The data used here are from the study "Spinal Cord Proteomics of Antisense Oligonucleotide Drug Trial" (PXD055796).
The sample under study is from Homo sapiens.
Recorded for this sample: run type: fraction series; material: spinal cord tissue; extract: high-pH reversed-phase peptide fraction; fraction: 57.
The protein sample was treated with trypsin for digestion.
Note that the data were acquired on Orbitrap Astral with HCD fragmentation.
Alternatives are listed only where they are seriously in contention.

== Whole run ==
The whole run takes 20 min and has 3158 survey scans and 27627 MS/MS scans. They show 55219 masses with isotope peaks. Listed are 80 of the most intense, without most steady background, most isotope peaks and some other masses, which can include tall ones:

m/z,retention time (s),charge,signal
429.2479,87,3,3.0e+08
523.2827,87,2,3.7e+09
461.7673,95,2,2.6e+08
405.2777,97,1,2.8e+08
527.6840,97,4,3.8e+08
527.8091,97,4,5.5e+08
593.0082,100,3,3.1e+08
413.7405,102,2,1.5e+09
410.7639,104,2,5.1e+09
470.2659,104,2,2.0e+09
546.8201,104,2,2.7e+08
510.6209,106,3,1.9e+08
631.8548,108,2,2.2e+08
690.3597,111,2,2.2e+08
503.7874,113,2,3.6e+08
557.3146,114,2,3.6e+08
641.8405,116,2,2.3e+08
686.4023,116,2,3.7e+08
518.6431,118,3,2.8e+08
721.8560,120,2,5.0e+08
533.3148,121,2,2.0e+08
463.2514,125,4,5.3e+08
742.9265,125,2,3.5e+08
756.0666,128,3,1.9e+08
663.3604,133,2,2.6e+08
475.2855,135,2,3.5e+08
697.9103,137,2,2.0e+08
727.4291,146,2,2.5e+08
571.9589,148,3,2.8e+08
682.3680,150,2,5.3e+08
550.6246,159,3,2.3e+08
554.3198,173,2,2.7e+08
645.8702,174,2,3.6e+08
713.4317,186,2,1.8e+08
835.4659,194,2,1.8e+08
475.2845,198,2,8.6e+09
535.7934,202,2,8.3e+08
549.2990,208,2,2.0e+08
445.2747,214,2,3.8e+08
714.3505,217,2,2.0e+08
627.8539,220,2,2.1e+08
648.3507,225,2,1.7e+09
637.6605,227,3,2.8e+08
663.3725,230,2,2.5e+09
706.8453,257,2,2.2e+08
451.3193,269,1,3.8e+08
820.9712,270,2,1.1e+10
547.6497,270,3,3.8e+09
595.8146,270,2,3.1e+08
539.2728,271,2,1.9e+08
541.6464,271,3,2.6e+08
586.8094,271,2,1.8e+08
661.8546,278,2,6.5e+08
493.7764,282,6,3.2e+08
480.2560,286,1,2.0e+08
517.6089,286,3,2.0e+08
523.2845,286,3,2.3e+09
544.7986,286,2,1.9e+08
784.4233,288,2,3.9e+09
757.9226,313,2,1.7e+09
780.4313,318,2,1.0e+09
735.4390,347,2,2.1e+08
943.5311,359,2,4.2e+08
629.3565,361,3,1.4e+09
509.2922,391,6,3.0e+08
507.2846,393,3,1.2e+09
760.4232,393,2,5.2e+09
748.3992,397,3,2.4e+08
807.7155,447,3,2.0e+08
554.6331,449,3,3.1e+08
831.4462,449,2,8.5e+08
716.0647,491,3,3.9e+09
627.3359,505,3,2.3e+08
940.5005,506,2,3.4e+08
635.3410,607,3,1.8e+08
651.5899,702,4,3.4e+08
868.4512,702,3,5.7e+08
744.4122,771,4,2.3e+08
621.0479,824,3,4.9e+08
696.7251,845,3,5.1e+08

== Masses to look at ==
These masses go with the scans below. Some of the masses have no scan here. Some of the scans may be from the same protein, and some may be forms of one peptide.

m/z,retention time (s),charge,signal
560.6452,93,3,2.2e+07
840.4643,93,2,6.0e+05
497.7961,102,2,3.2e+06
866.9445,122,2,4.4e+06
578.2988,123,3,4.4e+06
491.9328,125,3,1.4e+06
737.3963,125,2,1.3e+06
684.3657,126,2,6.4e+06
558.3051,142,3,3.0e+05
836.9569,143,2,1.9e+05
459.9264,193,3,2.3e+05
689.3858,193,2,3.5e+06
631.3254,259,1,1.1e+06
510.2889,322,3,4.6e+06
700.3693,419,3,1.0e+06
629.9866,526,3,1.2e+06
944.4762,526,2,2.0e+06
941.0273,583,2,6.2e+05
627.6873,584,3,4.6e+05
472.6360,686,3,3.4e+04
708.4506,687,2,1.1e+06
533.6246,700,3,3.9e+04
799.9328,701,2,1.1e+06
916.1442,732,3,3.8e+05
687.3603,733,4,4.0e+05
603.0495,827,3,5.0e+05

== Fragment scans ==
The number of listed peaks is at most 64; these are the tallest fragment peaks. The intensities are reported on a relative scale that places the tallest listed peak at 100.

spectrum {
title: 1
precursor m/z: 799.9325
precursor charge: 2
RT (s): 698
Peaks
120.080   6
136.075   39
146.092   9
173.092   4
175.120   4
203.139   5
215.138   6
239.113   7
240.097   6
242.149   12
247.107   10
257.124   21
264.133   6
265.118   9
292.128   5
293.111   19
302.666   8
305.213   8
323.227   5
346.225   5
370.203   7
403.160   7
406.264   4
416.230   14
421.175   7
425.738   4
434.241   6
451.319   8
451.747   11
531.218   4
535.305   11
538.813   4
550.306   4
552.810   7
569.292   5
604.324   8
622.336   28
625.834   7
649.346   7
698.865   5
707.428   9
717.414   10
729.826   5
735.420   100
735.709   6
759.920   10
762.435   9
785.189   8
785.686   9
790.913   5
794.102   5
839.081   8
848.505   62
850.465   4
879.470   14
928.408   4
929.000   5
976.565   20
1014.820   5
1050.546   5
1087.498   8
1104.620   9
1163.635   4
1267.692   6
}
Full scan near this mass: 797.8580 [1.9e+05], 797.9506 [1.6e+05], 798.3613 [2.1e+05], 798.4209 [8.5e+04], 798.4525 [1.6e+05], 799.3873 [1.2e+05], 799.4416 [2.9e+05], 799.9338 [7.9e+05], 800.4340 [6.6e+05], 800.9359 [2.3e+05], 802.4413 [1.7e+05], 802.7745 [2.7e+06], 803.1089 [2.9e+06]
Candidate sequences: {"(tmtpro)-TESLIQQYEAI": 0.99}
Peak identities:
m/z 136.075: imm(Y)
m/z 203.139: y2
m/z 242.149: internal-IQ
m/z 257.124: internal-QQ
m/z 264.133: internal-QY-CO
m/z 265.118: internal-YE-CO
m/z 292.128: internal-QY
m/z 293.111: internal-YE
m/z 305.213: tag ion
m/z 403.160: internal-QYE-H2O
m/z 406.264: b1
m/z 421.175: internal-QYE
m/z 535.305: b2
m/z 604.324: b3-H2O
m/z 622.336: b3
m/z 707.428: a4
m/z 717.414: b4-H2O
m/z 735.420: b4
m/z 848.505: b5
m/z 976.565: b6
m/z 1104.620: b7
m/z 1267.692: b8

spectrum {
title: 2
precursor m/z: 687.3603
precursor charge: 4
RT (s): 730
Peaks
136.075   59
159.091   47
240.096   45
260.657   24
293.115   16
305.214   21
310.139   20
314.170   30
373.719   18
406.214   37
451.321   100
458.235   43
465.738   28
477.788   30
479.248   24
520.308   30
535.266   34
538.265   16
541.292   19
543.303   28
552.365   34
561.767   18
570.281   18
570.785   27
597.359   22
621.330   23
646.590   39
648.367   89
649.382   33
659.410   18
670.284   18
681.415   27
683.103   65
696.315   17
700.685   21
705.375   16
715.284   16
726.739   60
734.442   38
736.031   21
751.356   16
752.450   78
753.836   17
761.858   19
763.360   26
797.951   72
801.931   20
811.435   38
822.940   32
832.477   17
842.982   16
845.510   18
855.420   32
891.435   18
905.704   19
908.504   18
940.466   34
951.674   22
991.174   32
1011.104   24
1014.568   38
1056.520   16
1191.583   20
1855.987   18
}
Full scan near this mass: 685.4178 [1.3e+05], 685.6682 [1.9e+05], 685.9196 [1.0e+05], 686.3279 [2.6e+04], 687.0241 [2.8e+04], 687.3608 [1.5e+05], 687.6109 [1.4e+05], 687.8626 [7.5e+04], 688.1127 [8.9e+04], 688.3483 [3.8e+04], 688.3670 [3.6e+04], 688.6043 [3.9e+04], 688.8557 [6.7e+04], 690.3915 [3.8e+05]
Candidate sequences: {"(tmtpro)-SQQYEQAADAELAWVAETK(tmtpro)": 0.90}
Peak identities:
m/z 136.075: imm(Y)
m/z 159.091: imm(W)
m/z 305.214: tag ion
m/z 314.170: internal-AEL
m/z 451.321: y1
m/z 520.308: b2
m/z 552.365: y2
m/z 648.367: b3
m/z 681.415: y3
m/z 683.103: precursor-NH3++++
m/z 734.442: y4-H2O
m/z 752.450: y4
m/z 811.435: b4
m/z 940.466: b5

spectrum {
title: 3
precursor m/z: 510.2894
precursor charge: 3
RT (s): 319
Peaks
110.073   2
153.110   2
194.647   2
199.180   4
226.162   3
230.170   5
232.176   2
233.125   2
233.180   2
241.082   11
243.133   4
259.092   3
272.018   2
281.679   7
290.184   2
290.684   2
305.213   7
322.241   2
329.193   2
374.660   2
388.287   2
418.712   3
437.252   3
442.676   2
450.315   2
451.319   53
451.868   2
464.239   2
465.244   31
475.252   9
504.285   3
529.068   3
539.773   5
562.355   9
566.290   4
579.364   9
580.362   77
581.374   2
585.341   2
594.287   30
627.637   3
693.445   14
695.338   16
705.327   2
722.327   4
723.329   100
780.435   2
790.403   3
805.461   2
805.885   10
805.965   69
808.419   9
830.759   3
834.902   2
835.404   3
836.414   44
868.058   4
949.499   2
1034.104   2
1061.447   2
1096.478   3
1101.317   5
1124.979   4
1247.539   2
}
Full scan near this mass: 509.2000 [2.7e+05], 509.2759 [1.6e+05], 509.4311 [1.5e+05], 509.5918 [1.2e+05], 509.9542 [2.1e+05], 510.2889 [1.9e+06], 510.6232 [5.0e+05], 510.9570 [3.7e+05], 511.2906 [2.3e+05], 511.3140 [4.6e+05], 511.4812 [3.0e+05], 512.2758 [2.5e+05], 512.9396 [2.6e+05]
Candidate sequences: {"(tmtpro)-C(cam)EELLEK(tmtpro)": 0.80, "(tmtpro)-C(cam)EELIEK(tmtpro)": 0.20}
Peak identities, taking the likeliest candidate:
m/z 226.162: y1++
m/z 241.082: internal-EE-H2O
m/z 243.133: internal-EL
m/z 259.092: internal-EE
m/z 281.679: y2-H2O++
m/z 290.684: y2++
m/z 305.213: tag ion
m/z 437.252: a1
m/z 451.319: y1
m/z 465.244: b1
m/z 504.285: precursor-H2O+++
m/z 562.355: y2-H2O
m/z 566.290: a2
m/z 580.362: y2
m/z 594.287: b2
m/z 693.445: y3
m/z 695.338: a3
m/z 723.329: b3
m/z 808.419: a4
m/z 836.414: b4
m/z 949.499: b5

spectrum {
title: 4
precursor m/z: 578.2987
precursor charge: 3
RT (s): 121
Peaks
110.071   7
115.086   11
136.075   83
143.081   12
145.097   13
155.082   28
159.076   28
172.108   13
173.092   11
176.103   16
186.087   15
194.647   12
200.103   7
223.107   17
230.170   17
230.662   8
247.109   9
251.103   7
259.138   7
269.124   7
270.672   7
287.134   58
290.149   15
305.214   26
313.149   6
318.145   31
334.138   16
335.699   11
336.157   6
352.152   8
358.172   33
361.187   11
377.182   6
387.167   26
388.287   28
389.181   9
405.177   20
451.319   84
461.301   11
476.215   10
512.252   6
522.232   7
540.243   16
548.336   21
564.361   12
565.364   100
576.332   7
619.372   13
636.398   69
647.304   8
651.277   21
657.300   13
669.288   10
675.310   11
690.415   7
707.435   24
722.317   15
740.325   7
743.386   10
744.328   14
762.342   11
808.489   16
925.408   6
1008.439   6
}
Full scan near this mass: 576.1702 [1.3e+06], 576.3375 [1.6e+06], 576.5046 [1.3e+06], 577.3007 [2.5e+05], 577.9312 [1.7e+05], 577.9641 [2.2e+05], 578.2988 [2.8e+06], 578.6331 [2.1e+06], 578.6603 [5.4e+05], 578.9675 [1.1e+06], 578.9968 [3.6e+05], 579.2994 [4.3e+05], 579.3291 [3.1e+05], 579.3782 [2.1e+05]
Candidate sequences: {"TGQAPGYSYTAANK(tmtpro)": 0.99}
Peak identities:
m/z 115.086: internal-AA-CO
m/z 136.075: imm(Y)
m/z 143.081: internal-AA
m/z 145.097: internal-TA-CO
m/z 155.082: internal-PG
m/z 159.076: b2
m/z 172.108: internal-QA-CO
m/z 173.092: internal-TA
m/z 186.087: internal-GQ
m/z 200.103: internal-QA
m/z 223.107: internal-YS-CO
m/z 251.103: internal-YS
m/z 259.138: a3
m/z 269.124: b3-H2O
m/z 287.134: b3
m/z 305.214: tag ion
m/z 318.145: internal-PGY
m/z 334.138: internal-SYT-H2O
m/z 336.157: internal-YTA
m/z 352.152: internal-SYT
m/z 358.172: b4
m/z 389.181: internal-APGY
m/z 405.177: internal-PGYS
m/z 451.319: y1
m/z 512.252: b6
m/z 548.336: y2-NH3
m/z 565.364: y2
m/z 619.372: y3-NH3
m/z 636.398: y3
m/z 657.300: b7-H2O
m/z 669.288: internal-PGYSYT
m/z 675.310: b7
m/z 690.415: y4-NH3
m/z 707.435: y4
m/z 744.328: b8-H2O
m/z 762.342: b8
m/z 808.489: y5
m/z 925.408: b9
m/z 1008.439: b10-H2O

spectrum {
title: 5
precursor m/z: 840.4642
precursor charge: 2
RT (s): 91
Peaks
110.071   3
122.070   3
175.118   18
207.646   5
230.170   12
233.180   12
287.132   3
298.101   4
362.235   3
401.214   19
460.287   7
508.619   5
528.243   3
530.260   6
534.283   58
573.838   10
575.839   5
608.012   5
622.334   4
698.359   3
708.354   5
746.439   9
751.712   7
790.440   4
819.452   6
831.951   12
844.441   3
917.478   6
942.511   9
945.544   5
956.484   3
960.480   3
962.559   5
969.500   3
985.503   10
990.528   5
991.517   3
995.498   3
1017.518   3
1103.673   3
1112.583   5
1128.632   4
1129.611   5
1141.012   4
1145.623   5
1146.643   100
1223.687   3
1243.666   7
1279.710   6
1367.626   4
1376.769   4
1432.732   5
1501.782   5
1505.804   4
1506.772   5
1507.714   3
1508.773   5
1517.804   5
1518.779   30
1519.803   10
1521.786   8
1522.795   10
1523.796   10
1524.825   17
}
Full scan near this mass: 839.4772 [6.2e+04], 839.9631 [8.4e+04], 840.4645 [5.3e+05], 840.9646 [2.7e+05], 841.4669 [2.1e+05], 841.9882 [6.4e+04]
Candidate sequences: {"(tmtpro)-GGDPSK(tmtpro)EPER": 0.99}
Peak identities:
m/z 175.118: y1
m/z 287.132: y2-NH3
m/z 362.235: b1
m/z 401.214: y3
m/z 530.260: y4
m/z 534.283: b3
m/z 575.839: b6++
m/z 622.334: y8-H2O++
m/z 746.439: internal-PSK(tmtpro)E
m/z 831.951: precursor-NH3++
m/z 962.559: y5
m/z 1128.632: y7-H2O
m/z 1129.611: y7-NH3
m/z 1146.643: y7
m/z 1243.666: y8-H2O
m/z 1279.710: b7
m/z 1376.769: b8
m/z 1505.804: b9

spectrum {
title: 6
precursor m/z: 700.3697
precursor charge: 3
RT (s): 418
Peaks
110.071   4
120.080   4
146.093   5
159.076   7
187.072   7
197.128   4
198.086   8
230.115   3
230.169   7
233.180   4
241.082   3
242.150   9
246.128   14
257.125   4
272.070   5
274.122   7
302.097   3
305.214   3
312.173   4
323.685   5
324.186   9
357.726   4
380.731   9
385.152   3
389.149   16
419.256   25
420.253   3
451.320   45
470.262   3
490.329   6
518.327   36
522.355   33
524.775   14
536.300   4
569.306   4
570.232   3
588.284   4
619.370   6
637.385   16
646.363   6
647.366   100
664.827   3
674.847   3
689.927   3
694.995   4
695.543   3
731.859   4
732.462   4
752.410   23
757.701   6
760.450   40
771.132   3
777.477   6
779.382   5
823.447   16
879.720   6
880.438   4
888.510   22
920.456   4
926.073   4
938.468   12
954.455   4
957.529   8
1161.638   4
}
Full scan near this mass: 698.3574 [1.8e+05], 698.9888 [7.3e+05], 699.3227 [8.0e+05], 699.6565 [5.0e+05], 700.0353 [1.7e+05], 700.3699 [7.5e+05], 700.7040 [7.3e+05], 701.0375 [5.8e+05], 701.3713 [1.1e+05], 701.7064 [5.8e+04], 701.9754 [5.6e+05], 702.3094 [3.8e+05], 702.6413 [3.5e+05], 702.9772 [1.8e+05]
Candidate sequences: {"(tmtpro)-NVELQC(cam)LDADDAK(tmtpro)": 0.99}
Peak identities:
m/z 159.076: internal-DA-CO
m/z 187.072: internal-DA
m/z 242.150: internal-LQ
m/z 246.128: internal-C(cam)L-CO
m/z 274.122: internal-C(cam)L
m/z 302.097: internal-DAD
m/z 305.214: tag ion
m/z 389.149: internal-C(cam)LD
m/z 419.256: b1
m/z 451.320: y1
m/z 470.262: internal-VELQ
m/z 490.329: a2
m/z 518.327: b2
m/z 522.355: y2
m/z 619.370: a3
m/z 637.385: y3
m/z 647.366: b3
m/z 732.462: a4
m/z 752.410: y4
m/z 760.450: b4
m/z 823.447: y5
m/z 888.510: b5
m/z 920.456: y6-H2O
m/z 938.468: y6
m/z 1161.638: b7

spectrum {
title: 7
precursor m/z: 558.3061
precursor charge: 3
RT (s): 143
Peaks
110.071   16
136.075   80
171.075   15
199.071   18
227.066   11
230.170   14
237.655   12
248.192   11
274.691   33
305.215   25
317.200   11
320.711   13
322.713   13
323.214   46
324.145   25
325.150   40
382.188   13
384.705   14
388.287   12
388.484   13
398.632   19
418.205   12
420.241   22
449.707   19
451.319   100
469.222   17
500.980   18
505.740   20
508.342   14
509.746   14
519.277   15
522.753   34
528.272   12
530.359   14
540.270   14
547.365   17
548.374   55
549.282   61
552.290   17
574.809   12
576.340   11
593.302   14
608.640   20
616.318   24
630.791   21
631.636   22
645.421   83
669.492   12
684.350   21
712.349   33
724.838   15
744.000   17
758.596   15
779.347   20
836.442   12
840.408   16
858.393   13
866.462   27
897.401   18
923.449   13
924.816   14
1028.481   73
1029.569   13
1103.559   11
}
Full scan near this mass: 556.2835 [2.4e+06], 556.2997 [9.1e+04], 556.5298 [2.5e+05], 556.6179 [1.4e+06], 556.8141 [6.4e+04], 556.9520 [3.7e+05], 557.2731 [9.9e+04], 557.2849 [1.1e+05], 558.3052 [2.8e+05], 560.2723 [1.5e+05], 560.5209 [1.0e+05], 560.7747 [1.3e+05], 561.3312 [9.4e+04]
Candidate sequences: {"(tmtpro)-DEYQTSPPK(tmtpro)": 0.99}
Peak identities:
m/z 136.075: imm(Y)
m/z 274.691: y2++
m/z 305.215: tag ion
m/z 323.214: y3++
m/z 420.241: b1
m/z 451.319: y1
m/z 530.359: y2-H2O
m/z 548.374: y2
m/z 549.282: b2
m/z 645.421: y3
m/z 684.350: a3
m/z 712.349: b3
m/z 840.408: b4
m/z 923.449: b5-H2O
m/z 1028.481: b6

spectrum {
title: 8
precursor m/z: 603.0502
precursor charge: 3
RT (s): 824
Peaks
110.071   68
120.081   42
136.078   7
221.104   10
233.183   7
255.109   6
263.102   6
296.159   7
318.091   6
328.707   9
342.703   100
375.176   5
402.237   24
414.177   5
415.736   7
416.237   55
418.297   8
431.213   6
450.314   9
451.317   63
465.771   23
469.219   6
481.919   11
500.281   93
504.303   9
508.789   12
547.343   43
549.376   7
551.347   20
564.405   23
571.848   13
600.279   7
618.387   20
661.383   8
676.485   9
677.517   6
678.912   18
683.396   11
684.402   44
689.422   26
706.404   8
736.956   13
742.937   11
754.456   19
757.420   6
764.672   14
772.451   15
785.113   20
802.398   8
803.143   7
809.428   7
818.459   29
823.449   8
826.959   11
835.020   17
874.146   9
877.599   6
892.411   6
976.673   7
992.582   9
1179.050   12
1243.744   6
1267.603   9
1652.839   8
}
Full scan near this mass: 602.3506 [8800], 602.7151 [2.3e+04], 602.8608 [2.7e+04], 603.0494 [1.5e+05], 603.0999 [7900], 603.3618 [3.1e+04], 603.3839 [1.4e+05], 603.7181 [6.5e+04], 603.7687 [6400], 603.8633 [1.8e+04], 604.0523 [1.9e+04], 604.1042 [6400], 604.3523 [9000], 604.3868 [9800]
Candidate sequences: {"(tmtpro)-LEHFVSILLK(tmtpro)": 0.99}
Peak identities:
m/z 110.071: imm(H)
m/z 120.081: imm(F)
m/z 342.703: b3++
m/z 414.177: internal-EHF
m/z 416.237: b4++
m/z 418.297: b1
m/z 451.317: y1
m/z 465.771: b5++
m/z 500.281: b6-H2O++
m/z 547.343: b2
m/z 564.405: y2
m/z 678.912: b9++
m/z 684.402: b3
m/z 877.599: y5
m/z 976.673: y6
m/z 1243.744: b8

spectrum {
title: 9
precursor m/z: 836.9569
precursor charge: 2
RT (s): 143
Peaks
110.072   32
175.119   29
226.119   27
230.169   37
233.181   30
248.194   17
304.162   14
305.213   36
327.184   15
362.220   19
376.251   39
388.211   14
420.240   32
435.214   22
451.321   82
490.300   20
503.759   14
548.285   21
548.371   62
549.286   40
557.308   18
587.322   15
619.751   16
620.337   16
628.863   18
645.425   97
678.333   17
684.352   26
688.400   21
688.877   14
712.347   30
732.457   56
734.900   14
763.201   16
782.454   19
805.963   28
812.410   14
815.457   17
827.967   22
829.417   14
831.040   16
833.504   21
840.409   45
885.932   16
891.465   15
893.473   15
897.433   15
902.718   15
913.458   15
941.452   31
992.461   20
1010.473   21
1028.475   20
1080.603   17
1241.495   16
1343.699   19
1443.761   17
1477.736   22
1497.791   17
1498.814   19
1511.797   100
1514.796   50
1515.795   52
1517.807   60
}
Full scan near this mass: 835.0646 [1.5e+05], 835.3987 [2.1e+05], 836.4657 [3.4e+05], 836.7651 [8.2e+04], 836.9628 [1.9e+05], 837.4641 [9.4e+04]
The same neutral mass as scan 7, in a different charge state and at about the same time. The peaks in common include that scan's b1, b2, b3, b4, b6, y1, y2 and y3.
Candidate sequences: {"(tmtpro)-DEYQTSPPK(tmtpro)": 0.99}
Peak identities:
m/z 305.213: tag ion
m/z 420.240: b1
m/z 451.321: y1
m/z 548.371: y2
m/z 549.286: b2
m/z 645.425: y3
m/z 684.352: a3
m/z 712.347: b3
m/z 732.457: y4
m/z 812.410: a4
m/z 833.504: y5
m/z 840.409: b4
m/z 913.458: a5
m/z 941.452: b5
m/z 1010.473: b6-H2O
m/z 1028.475: b6

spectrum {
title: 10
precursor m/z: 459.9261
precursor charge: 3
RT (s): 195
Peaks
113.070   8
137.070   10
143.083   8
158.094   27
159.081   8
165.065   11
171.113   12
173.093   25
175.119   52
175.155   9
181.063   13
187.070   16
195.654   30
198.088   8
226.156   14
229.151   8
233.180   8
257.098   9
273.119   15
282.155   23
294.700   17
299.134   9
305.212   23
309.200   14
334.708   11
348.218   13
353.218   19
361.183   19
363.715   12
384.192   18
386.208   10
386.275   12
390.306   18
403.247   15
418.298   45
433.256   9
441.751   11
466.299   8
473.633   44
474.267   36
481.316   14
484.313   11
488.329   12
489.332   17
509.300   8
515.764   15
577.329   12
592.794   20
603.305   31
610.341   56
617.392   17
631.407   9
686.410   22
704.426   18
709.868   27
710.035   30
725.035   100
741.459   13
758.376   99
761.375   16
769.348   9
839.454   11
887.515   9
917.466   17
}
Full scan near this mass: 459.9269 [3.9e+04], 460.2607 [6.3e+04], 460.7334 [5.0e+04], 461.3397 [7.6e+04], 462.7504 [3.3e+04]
Candidate sequences: {"(tmtpro)-IAQSAELADR": 0.99}
Peak identities:
m/z 158.094: y1-NH3
m/z 175.119: y1
m/z 273.119: y2-NH3
m/z 305.212: tag ion
m/z 361.183: y3
m/z 390.306: a1
m/z 418.298: b1
m/z 474.267: y4
m/z 489.332: b2
m/z 603.305: y5
m/z 617.392: b3
m/z 686.410: b4-H2O
m/z 704.426: b4
m/z 761.375: y7

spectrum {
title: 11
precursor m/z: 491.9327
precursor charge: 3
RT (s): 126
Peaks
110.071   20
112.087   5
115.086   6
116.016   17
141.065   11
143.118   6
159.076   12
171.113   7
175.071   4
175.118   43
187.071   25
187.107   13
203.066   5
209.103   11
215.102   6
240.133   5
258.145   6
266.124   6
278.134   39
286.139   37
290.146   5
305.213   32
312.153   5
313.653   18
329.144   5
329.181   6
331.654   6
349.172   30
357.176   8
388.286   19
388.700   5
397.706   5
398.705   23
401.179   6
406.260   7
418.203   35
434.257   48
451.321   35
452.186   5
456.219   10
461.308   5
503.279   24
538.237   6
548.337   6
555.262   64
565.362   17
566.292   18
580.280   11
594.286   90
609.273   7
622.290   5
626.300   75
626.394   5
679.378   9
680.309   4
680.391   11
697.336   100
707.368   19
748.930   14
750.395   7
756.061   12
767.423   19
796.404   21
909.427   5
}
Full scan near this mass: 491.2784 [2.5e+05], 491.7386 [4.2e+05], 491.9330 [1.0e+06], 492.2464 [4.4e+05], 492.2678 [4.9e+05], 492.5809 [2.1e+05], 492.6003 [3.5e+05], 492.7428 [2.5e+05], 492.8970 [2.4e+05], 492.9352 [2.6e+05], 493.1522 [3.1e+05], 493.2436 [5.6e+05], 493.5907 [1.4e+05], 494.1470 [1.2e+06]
Candidate sequences: {"(tmtpro)-EC(cam)ISDNK(tmtpro)": 0.99}
Peak identities:
m/z 305.213: tag ion
m/z 406.260: a1
m/z 434.257: b1
m/z 451.321: y1
m/z 548.337: y2-NH3
m/z 565.362: y2
m/z 566.292: a2
m/z 594.286: b2
m/z 679.378: a3
m/z 680.391: y3
m/z 707.368: b3
m/z 750.395: y4-NH3
m/z 767.423: y4
m/z 909.427: b5

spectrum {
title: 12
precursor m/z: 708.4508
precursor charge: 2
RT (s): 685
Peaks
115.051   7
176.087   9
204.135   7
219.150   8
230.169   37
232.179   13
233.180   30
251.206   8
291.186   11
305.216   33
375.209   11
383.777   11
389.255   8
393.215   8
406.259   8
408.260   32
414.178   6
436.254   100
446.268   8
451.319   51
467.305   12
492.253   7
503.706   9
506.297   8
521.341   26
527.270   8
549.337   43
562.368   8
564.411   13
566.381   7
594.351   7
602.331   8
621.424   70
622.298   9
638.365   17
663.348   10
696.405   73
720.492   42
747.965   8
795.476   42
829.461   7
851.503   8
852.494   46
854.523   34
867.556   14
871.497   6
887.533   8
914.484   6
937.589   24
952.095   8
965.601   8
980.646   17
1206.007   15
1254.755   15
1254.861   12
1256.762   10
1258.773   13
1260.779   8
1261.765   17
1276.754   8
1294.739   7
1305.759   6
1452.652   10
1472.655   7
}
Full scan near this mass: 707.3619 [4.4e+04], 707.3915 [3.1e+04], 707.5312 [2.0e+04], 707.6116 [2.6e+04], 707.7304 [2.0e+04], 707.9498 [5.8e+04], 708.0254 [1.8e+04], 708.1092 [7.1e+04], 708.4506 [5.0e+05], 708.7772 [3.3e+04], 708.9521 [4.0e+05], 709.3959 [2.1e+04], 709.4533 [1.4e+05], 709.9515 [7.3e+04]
Candidate sequences: {"(tmtpro)-MIFVGIK(tmtpro)": 0.99}
Peak identities:
m/z 305.216: tag ion
m/z 408.260: a1
m/z 436.254: b1
m/z 451.319: y1
m/z 521.341: a2
m/z 549.337: b2
m/z 621.424: y3
m/z 696.405: b3
m/z 720.492: y4
m/z 795.476: b4
m/z 852.494: b5
m/z 867.556: y5
m/z 980.646: y6

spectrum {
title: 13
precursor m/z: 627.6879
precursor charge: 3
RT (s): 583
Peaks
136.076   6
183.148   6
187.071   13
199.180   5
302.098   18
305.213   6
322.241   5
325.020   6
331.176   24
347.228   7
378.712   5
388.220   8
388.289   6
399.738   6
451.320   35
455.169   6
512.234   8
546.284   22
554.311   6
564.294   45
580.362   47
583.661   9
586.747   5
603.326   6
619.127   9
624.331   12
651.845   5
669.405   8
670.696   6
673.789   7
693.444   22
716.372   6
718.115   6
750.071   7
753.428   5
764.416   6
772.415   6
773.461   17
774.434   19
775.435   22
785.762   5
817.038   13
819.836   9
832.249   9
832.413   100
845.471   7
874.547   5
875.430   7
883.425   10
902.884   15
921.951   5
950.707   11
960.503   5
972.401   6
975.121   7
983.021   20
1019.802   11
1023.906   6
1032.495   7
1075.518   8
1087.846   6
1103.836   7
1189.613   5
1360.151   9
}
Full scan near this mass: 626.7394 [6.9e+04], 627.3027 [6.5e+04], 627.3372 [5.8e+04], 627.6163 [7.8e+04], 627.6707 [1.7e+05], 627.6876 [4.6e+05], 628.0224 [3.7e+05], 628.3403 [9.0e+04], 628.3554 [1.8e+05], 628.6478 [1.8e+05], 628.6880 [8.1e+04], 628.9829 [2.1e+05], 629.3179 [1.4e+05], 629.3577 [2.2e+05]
Candidate sequences: {"(tmtpro)-DGSPIADDLLEK(tmtpro)": 0.99}
Peak identities:
m/z 302.098: internal-ADD
m/z 305.213: tag ion
m/z 347.228: y3++
m/z 451.320: y1
m/z 512.234: internal-PIADD
m/z 546.284: b3-H2O
m/z 554.311: y7++
m/z 564.294: b3
m/z 580.362: y2
m/z 693.444: y3
m/z 774.434: b5
m/z 845.471: b6
m/z 960.503: b7
m/z 1075.518: b8

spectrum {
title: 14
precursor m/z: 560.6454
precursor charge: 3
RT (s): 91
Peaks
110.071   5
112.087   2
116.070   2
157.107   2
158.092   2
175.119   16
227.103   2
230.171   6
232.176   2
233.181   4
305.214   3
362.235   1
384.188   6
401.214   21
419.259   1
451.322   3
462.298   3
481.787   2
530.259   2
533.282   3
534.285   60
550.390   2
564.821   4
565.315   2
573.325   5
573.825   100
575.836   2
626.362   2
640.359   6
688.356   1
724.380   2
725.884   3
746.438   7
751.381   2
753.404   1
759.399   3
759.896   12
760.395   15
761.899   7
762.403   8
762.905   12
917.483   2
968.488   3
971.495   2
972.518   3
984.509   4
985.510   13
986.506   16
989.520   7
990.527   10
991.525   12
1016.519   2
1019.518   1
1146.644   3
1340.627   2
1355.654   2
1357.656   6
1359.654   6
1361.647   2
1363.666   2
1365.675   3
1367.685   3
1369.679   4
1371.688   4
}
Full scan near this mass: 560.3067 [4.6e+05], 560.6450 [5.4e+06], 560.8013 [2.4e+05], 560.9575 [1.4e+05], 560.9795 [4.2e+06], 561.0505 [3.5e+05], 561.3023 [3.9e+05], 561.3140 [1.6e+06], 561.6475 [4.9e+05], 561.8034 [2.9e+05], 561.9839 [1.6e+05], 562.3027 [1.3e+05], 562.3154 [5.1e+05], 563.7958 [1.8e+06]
Same neutral mass as scan 5, in a different charge state and at about the same time. Recurring here: scan 5's b1, b3, b6++, y1, y3, y4 and y7.
Candidate sequences: {"(tmtpro)-GGDPSK(tmtpro)EPER": 0.99}
Peak identities:
m/z 112.087: imm(R-NH3)
m/z 157.107: y1-H2O
m/z 158.092: y1-NH3
m/z 175.119: y1
m/z 227.103: internal-EP
m/z 305.214: tag ion
m/z 362.235: b1
m/z 384.188: y3-NH3
m/z 401.214: y3
m/z 419.259: b2
m/z 481.787: y5++
m/z 530.259: y4
m/z 534.285: b3
m/z 564.821: y7-H2O++
m/z 565.315: y7-NH3++
m/z 573.825: y7++
m/z 575.836: b6++
m/z 640.359: b7++
m/z 746.438: internal-PSK(tmtpro)E
m/z 753.404: b9++
m/z 1146.644: y7

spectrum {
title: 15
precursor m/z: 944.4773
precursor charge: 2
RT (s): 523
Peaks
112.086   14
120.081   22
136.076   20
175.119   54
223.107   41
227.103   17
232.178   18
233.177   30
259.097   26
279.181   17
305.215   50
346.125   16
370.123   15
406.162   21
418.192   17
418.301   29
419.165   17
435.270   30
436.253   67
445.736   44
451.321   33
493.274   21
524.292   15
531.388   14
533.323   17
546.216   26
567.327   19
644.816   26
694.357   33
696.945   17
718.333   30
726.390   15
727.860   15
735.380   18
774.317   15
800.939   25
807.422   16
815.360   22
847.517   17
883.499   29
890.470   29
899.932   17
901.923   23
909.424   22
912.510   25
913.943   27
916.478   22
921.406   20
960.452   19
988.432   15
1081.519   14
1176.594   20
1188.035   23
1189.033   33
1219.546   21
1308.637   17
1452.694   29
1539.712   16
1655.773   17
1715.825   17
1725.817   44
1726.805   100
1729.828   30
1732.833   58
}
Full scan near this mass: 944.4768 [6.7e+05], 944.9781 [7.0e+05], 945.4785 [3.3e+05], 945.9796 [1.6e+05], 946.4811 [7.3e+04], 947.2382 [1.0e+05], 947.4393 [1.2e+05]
Candidate sequences: {"(tmtpro)-MGSNLTASEEEFLR": 0.99}
Peak identities:
m/z 112.086: imm(R-NH3)
m/z 120.081: imm(F)
m/z 175.119: y1
m/z 305.215: tag ion
m/z 346.125: internal-SEE
m/z 406.162: internal-EEF
m/z 435.270: y3
m/z 436.253: b1
m/z 493.274: b2
m/z 718.333: y13-NH3++
m/z 890.470: b6-H2O
m/z 909.424: y7
m/z 1081.519: y9
m/z 1176.594: y10-H2O
m/z 1308.637: y11
m/z 1452.694: y13

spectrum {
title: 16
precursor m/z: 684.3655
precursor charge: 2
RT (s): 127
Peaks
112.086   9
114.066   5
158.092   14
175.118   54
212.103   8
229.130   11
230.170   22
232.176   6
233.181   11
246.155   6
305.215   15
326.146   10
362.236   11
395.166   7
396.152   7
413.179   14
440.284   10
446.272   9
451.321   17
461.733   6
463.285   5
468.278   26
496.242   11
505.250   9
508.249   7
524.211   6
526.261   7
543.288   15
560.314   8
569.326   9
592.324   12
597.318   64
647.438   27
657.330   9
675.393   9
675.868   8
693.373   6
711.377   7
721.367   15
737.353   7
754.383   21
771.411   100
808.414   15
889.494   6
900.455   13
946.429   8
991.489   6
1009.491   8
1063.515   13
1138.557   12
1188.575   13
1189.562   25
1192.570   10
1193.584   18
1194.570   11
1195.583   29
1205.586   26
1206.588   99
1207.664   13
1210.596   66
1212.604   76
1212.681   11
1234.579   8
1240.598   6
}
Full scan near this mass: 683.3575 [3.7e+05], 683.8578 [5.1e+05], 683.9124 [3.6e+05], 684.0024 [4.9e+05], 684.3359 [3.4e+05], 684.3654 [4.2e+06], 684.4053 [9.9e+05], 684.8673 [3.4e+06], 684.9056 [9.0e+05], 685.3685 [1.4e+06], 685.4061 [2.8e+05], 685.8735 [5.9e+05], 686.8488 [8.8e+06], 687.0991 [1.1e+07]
Candidate sequences: {"(tmtpro)-YEPNNSLAR": 0.99}
Peak identities:
m/z 112.086: imm(R-NH3)
m/z 158.092: y1-NH3
m/z 175.118: y1
m/z 229.130: y2-NH3
m/z 246.155: y2
m/z 305.215: tag ion
m/z 326.146: internal-PNN
m/z 413.179: internal-PNNS
m/z 440.284: a1
m/z 446.272: y4
m/z 468.278: b1
m/z 526.261: internal-PNNSL
m/z 543.288: y5-NH3
m/z 560.314: y5
m/z 569.326: a2
m/z 597.318: b2
m/z 657.330: y6-NH3
m/z 754.383: y7-NH3
m/z 771.411: y7
m/z 808.414: b4
m/z 900.455: y8
m/z 991.489: b6-H2O
m/z 1009.491: b6

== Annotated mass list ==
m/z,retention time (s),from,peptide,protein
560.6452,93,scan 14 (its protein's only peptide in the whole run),(tmtpro)-GGDPSK(tmtpro)EPER,NDUFB8 (rests on one peptide)
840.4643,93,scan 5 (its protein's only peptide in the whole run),(tmtpro)-GGDPSK(tmtpro)EPER,NDUFB8 (rests on one peptide)
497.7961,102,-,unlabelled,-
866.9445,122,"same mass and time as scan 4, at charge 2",TGQAPGYSYTAANK(tmtpro),CYCS
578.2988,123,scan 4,TGQAPGYSYTAANK(tmtpro),CYCS
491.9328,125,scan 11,(tmtpro)-EC(cam)ISDNK(tmtpro),MACF1
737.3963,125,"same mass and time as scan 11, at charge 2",(tmtpro)-EC(cam)ISDNK(tmtpro),MACF1
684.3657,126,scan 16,(tmtpro)-YEPNNSLAR,PLCB1
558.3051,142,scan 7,(tmtpro)-DEYQTSPPK(tmtpro),MACF1
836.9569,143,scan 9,(tmtpro)-DEYQTSPPK(tmtpro),MACF1
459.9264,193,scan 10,(tmtpro)-IAQSAELADR,MACF1
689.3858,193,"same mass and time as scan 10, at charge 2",(tmtpro)-IAQSAELADR,MACF1
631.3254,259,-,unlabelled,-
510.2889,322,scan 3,(tmtpro)-C(cam)EELLEK(tmtpro) (I or L uncertain),MACROH2A1 (or a close relative)
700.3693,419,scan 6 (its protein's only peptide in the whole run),(tmtpro)-NVELQC(cam)LDADDAK(tmtpro),SLC4A1 (rests on one peptide)
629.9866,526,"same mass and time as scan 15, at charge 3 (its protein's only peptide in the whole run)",(tmtpro)-MGSNLTASEEEFLR,CTNNBIP1 (rests on one peptide)
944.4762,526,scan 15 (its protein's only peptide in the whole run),(tmtpro)-MGSNLTASEEEFLR,CTNNBIP1 (rests on one peptide)
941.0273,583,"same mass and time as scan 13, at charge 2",(tmtpro)-DGSPIADDLLEK(tmtpro),NLN
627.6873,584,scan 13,(tmtpro)-DGSPIADDLLEK(tmtpro),NLN
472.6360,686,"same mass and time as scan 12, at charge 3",(tmtpro)-MIFVGIK(tmtpro),CYCS
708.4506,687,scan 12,(tmtpro)-MIFVGIK(tmtpro),CYCS
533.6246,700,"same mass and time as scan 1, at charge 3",(tmtpro)-TESLIQQYEAI,MACF1
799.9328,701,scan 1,(tmtpro)-TESLIQQYEAI,MACF1
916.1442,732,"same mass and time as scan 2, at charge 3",(tmtpro)-SQQYEQAADAELAWVAETK(tmtpro),MACF1
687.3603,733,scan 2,(tmtpro)-SQQYEQAADAELAWVAETK(tmtpro),MACF1
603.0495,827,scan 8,(tmtpro)-LEHFVSILLK(tmtpro),LRRC8A

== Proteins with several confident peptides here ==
- Scans 1, 2, 7, 9, 10 and 11: 5 peptides of Microtubule-actin cross-linking factor 1, isoforms 1/2/3/4/5 (MACF1, Q9UPN3). These scans cover residues 2001-2009, 5411-5420, 5673-5691, 5754-5764 and 5929-5935 of its 7388 residues.
- Scans 4 and 12: 2 peptides of Cytochrome c (CYCS, P99999). These scans cover residues 41-54 and 81-87 of its 105 residues.